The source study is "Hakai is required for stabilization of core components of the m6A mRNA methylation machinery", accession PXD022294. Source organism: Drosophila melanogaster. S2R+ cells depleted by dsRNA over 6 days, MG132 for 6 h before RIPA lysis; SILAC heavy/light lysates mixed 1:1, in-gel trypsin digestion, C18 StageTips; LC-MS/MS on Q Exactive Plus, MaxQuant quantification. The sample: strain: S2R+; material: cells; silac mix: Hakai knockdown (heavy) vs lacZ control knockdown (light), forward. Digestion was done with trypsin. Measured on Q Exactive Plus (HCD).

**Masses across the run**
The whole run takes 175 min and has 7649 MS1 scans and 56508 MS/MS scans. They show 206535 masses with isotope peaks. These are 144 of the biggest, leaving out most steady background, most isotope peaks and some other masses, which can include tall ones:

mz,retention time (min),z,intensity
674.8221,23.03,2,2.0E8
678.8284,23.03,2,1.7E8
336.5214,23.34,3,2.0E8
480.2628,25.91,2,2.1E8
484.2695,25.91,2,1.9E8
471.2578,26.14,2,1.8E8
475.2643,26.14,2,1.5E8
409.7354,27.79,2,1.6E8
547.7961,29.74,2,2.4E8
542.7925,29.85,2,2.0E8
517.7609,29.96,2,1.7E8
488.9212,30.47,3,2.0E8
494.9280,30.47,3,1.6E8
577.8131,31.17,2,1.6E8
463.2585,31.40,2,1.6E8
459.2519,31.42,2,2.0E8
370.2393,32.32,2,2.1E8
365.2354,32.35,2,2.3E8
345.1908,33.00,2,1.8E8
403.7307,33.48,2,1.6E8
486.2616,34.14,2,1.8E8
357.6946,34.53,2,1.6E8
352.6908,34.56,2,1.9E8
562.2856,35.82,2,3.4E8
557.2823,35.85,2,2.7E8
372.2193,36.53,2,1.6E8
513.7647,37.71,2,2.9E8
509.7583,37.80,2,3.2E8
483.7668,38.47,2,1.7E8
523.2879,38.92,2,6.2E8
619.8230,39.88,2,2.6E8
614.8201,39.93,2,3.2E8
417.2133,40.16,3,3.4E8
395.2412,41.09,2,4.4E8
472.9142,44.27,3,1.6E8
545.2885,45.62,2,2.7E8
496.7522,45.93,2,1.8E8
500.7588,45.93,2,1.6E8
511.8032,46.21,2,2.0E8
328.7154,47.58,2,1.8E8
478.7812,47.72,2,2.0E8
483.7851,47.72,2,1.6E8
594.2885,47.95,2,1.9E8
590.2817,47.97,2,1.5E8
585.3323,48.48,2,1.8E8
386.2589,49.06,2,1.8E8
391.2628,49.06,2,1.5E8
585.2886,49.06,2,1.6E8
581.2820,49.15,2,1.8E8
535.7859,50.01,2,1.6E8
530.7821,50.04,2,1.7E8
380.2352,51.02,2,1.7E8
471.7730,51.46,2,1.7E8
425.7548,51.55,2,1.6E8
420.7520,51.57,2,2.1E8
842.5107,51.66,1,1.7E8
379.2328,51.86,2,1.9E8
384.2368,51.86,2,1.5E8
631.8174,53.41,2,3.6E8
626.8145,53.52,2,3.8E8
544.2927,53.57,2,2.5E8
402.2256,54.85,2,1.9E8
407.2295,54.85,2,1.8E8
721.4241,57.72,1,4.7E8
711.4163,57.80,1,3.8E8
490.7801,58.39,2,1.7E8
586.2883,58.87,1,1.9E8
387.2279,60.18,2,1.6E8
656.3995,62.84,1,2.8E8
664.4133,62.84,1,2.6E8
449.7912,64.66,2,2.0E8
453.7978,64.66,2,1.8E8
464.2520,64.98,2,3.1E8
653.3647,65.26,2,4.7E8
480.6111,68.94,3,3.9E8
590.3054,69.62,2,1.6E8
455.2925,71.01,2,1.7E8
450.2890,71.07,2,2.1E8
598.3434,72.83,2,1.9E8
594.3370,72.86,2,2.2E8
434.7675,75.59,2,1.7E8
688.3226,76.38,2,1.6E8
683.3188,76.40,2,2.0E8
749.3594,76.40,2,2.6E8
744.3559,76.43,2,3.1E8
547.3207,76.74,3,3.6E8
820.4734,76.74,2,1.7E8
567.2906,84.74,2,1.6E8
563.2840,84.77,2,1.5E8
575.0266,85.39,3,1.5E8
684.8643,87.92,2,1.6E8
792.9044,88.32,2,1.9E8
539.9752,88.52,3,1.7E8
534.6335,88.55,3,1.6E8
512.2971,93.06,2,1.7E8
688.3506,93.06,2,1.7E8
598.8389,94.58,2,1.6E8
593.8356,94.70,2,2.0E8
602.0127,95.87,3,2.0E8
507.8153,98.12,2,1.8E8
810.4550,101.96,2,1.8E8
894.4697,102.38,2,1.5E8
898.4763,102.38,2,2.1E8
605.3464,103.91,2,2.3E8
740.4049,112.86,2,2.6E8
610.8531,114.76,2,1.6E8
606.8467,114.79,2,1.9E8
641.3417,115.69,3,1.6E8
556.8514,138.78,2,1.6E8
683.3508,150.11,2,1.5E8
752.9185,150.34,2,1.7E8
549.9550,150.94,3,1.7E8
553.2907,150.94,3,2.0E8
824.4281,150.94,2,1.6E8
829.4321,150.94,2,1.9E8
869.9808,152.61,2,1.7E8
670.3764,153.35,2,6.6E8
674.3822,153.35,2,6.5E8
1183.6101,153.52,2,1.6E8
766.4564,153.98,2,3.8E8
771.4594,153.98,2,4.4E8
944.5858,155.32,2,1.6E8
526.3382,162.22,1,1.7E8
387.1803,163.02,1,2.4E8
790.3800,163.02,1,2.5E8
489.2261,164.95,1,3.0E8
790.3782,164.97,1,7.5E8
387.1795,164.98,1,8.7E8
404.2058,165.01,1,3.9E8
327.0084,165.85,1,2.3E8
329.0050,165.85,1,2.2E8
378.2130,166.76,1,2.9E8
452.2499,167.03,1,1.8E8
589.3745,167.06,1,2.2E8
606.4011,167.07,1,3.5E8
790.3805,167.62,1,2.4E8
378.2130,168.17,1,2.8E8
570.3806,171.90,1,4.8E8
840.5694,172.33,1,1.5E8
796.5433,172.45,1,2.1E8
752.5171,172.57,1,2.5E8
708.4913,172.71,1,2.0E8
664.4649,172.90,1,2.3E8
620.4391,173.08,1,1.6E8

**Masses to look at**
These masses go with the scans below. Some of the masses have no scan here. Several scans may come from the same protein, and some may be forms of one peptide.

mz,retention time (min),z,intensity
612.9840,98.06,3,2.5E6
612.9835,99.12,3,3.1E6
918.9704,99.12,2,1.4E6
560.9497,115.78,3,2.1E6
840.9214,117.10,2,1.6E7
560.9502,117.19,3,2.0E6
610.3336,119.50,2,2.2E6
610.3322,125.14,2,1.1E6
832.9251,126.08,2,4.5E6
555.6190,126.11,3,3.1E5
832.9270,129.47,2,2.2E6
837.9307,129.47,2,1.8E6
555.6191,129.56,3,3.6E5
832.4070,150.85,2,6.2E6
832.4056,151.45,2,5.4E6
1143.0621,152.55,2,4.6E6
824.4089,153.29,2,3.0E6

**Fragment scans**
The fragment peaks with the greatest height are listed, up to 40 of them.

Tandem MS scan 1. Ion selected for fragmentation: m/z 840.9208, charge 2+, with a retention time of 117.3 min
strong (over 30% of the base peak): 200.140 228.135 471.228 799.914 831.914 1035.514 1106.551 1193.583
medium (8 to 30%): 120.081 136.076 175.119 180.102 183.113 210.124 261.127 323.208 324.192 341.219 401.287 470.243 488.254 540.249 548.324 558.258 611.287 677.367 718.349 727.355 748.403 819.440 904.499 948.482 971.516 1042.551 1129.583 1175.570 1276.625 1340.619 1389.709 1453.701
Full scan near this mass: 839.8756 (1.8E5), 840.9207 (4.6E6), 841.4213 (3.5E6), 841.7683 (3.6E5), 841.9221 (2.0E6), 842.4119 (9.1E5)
ID: QVLM(+15.99)SASEAAEM(+15.99)ILR
Estimated probability: 99%
Could also be: nothing close
Peak identities: 175.119 (y1), 401.287 (y3), 548.324 (y4), 677.367 (y5), 748.403 (y6), 819.440 (y7), 948.482 (y8), 1035.514 (y9), 1106.551 (y10), 1193.583 (y11), 1340.619 (y12), 1453.701 (y13), 727.355 (y13 2+), 228.135 (b2), 341.219 (b3), 488.254 (b4), 971.516 (y9-CH4SO), 1042.551 (y10-CH4SO), 1129.583 (y11-CH4SO), 1175.570 (y11-H2O), 1276.625 (y12-CH4SO), 1389.709 (y13-CH4SO), 718.349 (y13-H2O 2+), 210.124 (b2-H2O), 323.208 (b3-H2O), 324.192 (b3-NH3), 470.243 (b4-H2O), 471.228 (b4-NH3), 558.258 (b5-NH3), 200.140 (a2), 831.914 (precursor-H2O 2+), 261.127 (int. LM(+15.99))

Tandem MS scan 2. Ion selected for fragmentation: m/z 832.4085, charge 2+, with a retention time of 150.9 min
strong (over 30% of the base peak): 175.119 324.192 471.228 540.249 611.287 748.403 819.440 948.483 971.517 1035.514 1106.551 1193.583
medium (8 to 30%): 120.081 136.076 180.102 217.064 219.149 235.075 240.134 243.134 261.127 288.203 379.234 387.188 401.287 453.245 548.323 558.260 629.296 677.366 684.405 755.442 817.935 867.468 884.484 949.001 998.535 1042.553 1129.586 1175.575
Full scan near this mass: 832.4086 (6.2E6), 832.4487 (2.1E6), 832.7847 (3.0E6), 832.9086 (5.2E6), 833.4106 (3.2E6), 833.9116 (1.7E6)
Relative to scan 1, this peptide measures about 17.02 Da lighter. Recurring here: scan 1's y4, y5, y6, y7, y8, y9, y10 and y11. Moved by the same mass: scan 1's b3 to 324.192, b4 to 471.228.
ID: (-17.03)-QVLM(+15.99)SASEAAEM(+15.99)ILR
Estimated probability: 99%
Could also be: nothing close
Peak identities: 175.119 (y1), 288.203 (y2), 401.287 (y3), 548.323 (y4), 677.366 (y5), 748.403 (y6), 819.440 (y7), 948.483 (y8), 1035.514 (y9), 1106.551 (y10), 1193.583 (y11), 324.192 (b3), 471.228 (b4), 558.260 (b5), 629.296 (b6), 684.405 (y6-CH4SO), 755.442 (y7-CH4SO), 884.484 (y8-CH4SO), 971.517 (y9-CH4SO), 1042.553 (y10-CH4SO), 1129.586 (y11-CH4SO), 1175.575 (y11-H2O), 540.249 (b5-H2O), 611.287 (b6-H2O), 217.064 (int. M(+15.99)S-H2O), 235.075 (int. M(+15.99)S), 261.127 (int. LM(+15.99))

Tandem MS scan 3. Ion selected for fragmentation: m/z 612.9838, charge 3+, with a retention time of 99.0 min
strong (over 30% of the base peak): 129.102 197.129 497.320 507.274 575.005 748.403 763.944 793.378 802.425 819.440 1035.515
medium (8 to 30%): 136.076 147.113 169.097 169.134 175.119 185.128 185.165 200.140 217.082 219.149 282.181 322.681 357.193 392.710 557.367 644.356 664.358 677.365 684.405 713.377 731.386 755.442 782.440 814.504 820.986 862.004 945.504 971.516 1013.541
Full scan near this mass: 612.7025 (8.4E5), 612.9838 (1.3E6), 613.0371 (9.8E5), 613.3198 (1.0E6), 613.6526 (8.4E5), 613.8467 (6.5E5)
Compared with scan 1, the neutral mass is about 156.10 Da heavier. The peaks in common include scan 1's y1, y5, y6, y7 and y9. Moved by the same mass: scan 1's b3 to 497.320 (b4 here), b4 to 644.356 (b5 here).
ID: RQVLM(+15.99)SASEAAEM(+15.99)ILR
Estimated probability: 99%
Could also be: nothing close
Peak identities: 175.119 (y1), 677.365 (y5), 748.403 (y6), 819.440 (y7), 1035.515 (y9), 497.320 (b4), 644.356 (b5), 322.681 (b5 2+), 731.386 (b6), 802.425 (b7), 684.405 (y6-CH4SO), 755.442 (y7-CH4SO), 971.516 (y9-CH4SO), 713.377 (b6-H2O), 357.193 (b6-H2O 2+), 392.710 (b7-H2O 2+)

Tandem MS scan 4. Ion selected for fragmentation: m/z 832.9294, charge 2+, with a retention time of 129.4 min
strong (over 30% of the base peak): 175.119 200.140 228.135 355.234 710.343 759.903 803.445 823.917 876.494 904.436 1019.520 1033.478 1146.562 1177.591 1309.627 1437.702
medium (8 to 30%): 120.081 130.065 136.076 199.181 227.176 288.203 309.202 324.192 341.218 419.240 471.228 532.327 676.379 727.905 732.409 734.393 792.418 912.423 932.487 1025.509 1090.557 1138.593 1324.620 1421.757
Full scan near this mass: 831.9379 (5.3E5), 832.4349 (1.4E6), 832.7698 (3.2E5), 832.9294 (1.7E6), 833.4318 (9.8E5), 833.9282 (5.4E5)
Relative to scan 1, the neutral mass is about 15.98 Da lighter. The peaks in common include that scan's b2, b3 and y1. Moved by the same mass: scan 1's y6 to 732.409, y7 to 803.445, y8 to 932.487, y9 to 1019.520, y10 to 1090.557.
ID: QVLM(+15.99)SASEAAEMILR
Estimated probability: 90%
Could also be: nothing close
Peak identities: 175.119 (y1), 288.203 (y2), 532.327 (y4), 732.409 (y6), 803.445 (y7), 932.487 (y8), 1019.520 (y9), 1090.557 (y10), 1177.591 (y11), 1324.620 (y12), 1437.702 (y13), 228.135 (b2), 341.218 (b3), 324.192 (b3-NH3), 471.228 (b4-NH3), 200.140 (a2), 823.917 (precursor-H2O 2+), 199.181 (int. IL-CO), 227.176 (int. IL)

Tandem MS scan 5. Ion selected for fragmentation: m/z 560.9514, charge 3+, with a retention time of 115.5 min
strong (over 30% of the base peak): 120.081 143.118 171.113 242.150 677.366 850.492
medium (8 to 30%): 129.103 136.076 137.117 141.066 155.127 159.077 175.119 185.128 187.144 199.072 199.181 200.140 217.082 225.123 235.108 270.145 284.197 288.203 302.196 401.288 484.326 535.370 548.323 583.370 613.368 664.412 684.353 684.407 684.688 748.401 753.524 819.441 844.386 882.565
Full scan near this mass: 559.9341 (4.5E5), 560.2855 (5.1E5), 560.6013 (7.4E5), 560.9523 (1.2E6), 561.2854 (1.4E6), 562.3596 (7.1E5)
The same neutral mass as scan 1, in a different charge state, but 2 min earlier. Shared peaks include scan 1's y1, y3, y4, y5, y6 and y7.
ID: QVLM(+15.99)SASEAAEM(+15.99)ILR
Estimated probability: 98%
Could also be: nothing close
Peak identities: 175.119 (y1), 288.203 (y2), 401.288 (y3), 548.323 (y4), 677.366 (y5), 748.401 (y6), 819.441 (y7), 484.326 (y4-CH4SO), 613.368 (y5-CH4SO), 684.407 (y6-CH4SO), 844.386 (b8-H2O), 200.140 (a2)

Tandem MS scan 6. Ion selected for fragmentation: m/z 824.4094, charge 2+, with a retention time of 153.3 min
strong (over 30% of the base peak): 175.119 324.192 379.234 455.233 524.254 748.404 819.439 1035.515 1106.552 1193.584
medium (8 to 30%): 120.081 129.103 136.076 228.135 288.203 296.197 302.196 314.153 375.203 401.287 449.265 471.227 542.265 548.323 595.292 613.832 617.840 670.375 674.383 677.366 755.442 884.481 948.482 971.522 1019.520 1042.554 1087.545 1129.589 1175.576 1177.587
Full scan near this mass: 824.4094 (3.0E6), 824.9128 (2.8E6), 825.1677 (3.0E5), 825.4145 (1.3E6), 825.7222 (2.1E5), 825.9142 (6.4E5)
Against scan 2, this peptide measures about 16.00 Da lighter. Recurring here: scan 2's y4, y5, y6, y7, y8, y9, y10 and y11. Shifted by that mass: scan 2's b4 to 455.233, b5 to 542.265.
ID: (-17.03)-QVLMSASEAAEM(+15.99)ILR
Estimated probability: 99%
Could also be: nothing close
Peak identities: 175.119 (y1), 288.203 (y2), 401.287 (y3), 548.323 (y4), 677.366 (y5), 748.404 (y6), 819.439 (y7), 948.482 (y8), 1035.515 (y9), 1106.552 (y10), 1193.584 (y11), 324.192 (b3), 455.233 (b4), 542.265 (b5), 755.442 (y7-CH4SO), 884.481 (y8-CH4SO), 971.522 (y9-CH4SO), 1042.554 (y10-CH4SO), 1129.589 (y11-CH4SO), 1175.576 (y11-H2O), 524.254 (b5-H2O), 595.292 (b6-H2O), 296.197 (a3)

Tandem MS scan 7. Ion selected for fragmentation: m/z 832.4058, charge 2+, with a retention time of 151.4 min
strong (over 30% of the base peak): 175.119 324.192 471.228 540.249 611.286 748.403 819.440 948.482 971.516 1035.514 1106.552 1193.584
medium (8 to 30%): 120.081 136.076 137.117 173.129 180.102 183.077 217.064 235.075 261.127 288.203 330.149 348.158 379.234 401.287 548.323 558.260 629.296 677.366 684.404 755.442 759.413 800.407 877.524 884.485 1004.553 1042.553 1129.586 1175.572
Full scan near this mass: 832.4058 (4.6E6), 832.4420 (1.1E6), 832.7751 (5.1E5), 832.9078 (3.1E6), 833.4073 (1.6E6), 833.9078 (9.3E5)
The same precursor as scan 2. Recurring here: scan 2's y4, y5, y6, y7, y8, y9, y10 and y11.
ID: (-17.03)-QVLM(+15.99)SASEAAEM(+15.99)ILR
Estimated probability: 99%
Could also be: nothing close
Peak identities: 175.119 (y1), 288.203 (y2), 401.287 (y3), 548.323 (y4), 677.366 (y5), 748.403 (y6), 819.440 (y7), 948.482 (y8), 1035.514 (y9), 1106.552 (y10), 1193.584 (y11), 324.192 (b3), 471.228 (b4), 558.260 (b5), 629.296 (b6), 684.404 (y6-CH4SO), 755.442 (y7-CH4SO), 884.485 (y8-CH4SO), 971.516 (y9-CH4SO), 1042.553 (y10-CH4SO), 1129.586 (y11-CH4SO), 1175.572 (y11-H2O), 540.249 (b5-H2O), 611.286 (b6-H2O), 800.407 (precursor-CH4SO 2+), 217.064 (int. M(+15.99)S-H2O), 235.075 (int. M(+15.99)S), 261.127 (int. LM(+15.99)), 330.149 (int. LM(+15.99)S-H2O), 348.158 (int. LM(+15.99)S)

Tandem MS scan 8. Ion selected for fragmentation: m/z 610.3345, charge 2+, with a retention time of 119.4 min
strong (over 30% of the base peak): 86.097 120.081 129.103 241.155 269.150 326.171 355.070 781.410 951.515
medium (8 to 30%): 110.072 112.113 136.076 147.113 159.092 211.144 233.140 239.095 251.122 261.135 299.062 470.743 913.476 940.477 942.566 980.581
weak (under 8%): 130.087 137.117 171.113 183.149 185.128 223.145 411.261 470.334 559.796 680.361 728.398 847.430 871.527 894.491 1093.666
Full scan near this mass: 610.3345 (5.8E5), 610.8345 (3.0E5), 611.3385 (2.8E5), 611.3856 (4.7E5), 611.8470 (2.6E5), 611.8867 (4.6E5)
ID: (+26.02)-ELGITESFAVK
Estimated probability: 85%
Could also be: nothing close
Peak identities: 147.113 (y1), 680.361 (y6), 781.410 (y7), 894.491 (y8), 951.515 (y9), 269.150 (b2), 326.171 (b3), 129.103 (y1-H2O), 130.087 (y1-NH3), 241.155 (a2), 171.113 (int. LG), 86.097 (L/I immonium), 120.081 (F immonium)

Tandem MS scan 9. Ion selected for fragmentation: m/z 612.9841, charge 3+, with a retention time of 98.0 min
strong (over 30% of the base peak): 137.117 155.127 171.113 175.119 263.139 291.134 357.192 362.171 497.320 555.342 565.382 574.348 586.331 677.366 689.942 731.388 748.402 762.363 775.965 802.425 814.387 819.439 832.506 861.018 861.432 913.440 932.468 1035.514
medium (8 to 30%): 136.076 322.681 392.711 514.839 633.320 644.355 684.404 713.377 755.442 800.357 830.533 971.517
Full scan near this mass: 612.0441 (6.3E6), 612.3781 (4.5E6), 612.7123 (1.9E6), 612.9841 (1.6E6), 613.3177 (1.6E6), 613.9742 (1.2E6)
Same precursor as scan 3. Recurring here: that scan's b5 2+, b6, b7, y1, y5, y6, y7 and y9.
ID: RQVLM(+15.99)SASEAAEM(+15.99)ILR
Estimated probability: 99%
Could also be: nothing close
Peak identities: 175.119 (y1), 677.366 (y5), 748.402 (y6), 819.439 (y7), 1035.514 (y9), 497.320 (b4), 644.355 (b5), 322.681 (b5 2+), 731.388 (b6), 802.425 (b7), 684.404 (y6-CH4SO), 755.442 (y7-CH4SO), 971.517 (y9-CH4SO), 713.377 (b6-H2O), 357.192 (b6-H2O 2+), 392.711 (b7-H2O 2+)

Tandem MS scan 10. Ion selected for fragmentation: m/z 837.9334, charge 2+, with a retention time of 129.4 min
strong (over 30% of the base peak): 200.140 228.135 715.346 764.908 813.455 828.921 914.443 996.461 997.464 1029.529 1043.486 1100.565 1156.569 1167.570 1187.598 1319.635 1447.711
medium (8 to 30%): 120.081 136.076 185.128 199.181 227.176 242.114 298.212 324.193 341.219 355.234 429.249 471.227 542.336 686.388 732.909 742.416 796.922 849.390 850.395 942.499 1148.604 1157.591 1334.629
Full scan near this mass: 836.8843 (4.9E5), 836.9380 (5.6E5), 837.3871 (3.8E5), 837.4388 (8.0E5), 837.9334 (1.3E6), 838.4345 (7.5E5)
Against scan 1, the neutral mass is about 5.97 Da lighter. Shared peaks include that scan's b2 and b3. Moved by the same mass: scan 1's y6 to 742.416, y7 to 813.455, y8 to 942.499, y9 to 1029.529, y10 to 1100.565.
ID: QVLM(+15.99)SASEAAEMILR(+10.01)
Estimated probability: 90%
Could also be: nothing close
Peak identities: 185.128 (y1), 298.212 (y2), 542.336 (y4), 742.416 (y6), 813.455 (y7), 942.499 (y8), 1029.529 (y9), 1100.565 (y10), 1187.598 (y11), 1334.629 (y12), 1447.711 (y13), 228.135 (b2), 341.219 (b3), 324.193 (b3-NH3), 471.227 (b4-NH3), 715.346 (b7-H2O), 200.140 (a2), 828.921 (precursor-H2O 2+), 199.181 (int. IL-CO), 227.176 (int. IL)

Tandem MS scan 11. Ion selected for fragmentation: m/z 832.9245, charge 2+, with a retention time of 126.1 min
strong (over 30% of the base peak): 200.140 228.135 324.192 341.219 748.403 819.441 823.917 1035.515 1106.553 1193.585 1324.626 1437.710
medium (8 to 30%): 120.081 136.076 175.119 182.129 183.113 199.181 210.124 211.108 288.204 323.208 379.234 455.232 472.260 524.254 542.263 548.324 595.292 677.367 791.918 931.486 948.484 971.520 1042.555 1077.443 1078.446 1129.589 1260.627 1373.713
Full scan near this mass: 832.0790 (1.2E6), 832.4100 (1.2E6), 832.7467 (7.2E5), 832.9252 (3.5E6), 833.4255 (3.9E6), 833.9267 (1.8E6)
The same precursor as scan 4, but 3 min earlier. A modification may sit on another residue here, which would move the fragments between the two sites. The peaks in common include that scan's b2, b3, y1, y2, y12 and y13.
ID: QVLMSASEAAEM(+15.99)ILR
Estimated probability: 99%
Could also be: nothing close
Peak identities: 175.119 (y1), 288.204 (y2), 548.324 (y4), 677.367 (y5), 748.403 (y6), 819.441 (y7), 948.484 (y8), 1035.515 (y9), 1106.553 (y10), 1193.585 (y11), 1324.626 (y12), 1437.710 (y13), 228.135 (b2), 341.219 (b3), 472.260 (b4), 971.520 (y9-CH4SO), 1042.555 (y10-CH4SO), 1129.589 (y11-CH4SO), 1260.627 (y12-CH4SO), 1373.713 (y13-CH4SO), 210.124 (b2-H2O), 211.108 (b2-NH3), 323.208 (b3-H2O), 324.192 (b3-NH3), 455.232 (b4-NH3), 542.263 (b5-NH3), 200.140 (a2), 823.917 (precursor-H2O 2+)

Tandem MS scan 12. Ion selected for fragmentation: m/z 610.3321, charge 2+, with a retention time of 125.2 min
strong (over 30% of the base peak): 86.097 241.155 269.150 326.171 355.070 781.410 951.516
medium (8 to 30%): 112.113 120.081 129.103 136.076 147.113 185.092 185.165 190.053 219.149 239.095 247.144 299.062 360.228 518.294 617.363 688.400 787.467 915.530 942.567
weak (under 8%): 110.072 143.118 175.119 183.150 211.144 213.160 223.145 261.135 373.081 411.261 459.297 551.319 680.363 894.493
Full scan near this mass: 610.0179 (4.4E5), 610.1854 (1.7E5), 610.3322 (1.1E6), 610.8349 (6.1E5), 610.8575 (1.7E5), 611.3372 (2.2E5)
The same precursor as scan 8, but 6 min later. The peaks in common include that scan's b2, b3, y1, y6, y7, y8 and y9.
ID: (+26.02)-ELGITESFAVK
Estimated probability: 85%
Could also be: nothing close
Peak identities: 147.113 (y1), 551.319 (y5), 680.363 (y6), 781.410 (y7), 894.493 (y8), 951.516 (y9), 269.150 (b2), 326.171 (b3), 129.103 (y1-H2O), 241.155 (a2), 86.097 (L/I immonium), 120.081 (F immonium)

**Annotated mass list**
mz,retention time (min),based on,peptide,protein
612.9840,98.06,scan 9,RQVLM(+15.99)SASEAAEM(+15.99)ILR,CCT2
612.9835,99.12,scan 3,RQVLM(+15.99)SASEAAEM(+15.99)ILR,CCT2
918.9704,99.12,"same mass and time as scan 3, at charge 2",RQVLM(+15.99)SASEAAEM(+15.99)ILR,CCT2
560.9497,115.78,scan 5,QVLM(+15.99)SASEAAEM(+15.99)ILR,CCT2
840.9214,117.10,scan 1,QVLM(+15.99)SASEAAEM(+15.99)ILR,CCT2
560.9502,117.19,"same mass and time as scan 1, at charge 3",QVLM(+15.99)SASEAAEM(+15.99)ILR,CCT2
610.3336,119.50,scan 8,(+26.02)-ELGITESFAVK,CCT2
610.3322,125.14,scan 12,(+26.02)-ELGITESFAVK,CCT2
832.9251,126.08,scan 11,QVLMSASEAAEM(+15.99)ILR,CCT2
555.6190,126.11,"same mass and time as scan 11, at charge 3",QVLMSASEAAEM(+15.99)ILR,CCT2
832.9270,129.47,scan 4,QVLM(+15.99)SASEAAEMILR,CCT2
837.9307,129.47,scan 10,QVLM(+15.99)SASEAAEMILR(+10.01),CCT2
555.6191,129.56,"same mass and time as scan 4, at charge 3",QVLM(+15.99)SASEAAEMILR,CCT2
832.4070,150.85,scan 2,(-17.03)-QVLM(+15.99)SASEAAEM(+15.99)ILR,CCT2
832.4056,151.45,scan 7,(-17.03)-QVLM(+15.99)SASEAAEM(+15.99)ILR,CCT2
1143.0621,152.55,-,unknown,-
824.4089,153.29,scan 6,(-17.03)-QVLMSASEAAEM(+15.99)ILR,CCT2

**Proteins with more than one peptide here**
- Scans 1, 2, 3, 4, 5, 6, 7, 8, 9, 10, 11 and 12: 3 peptides of T-complex protein 1 subunit beta (CCT2, Q9W392). These scans cover residues 490-516 of its 535 residues.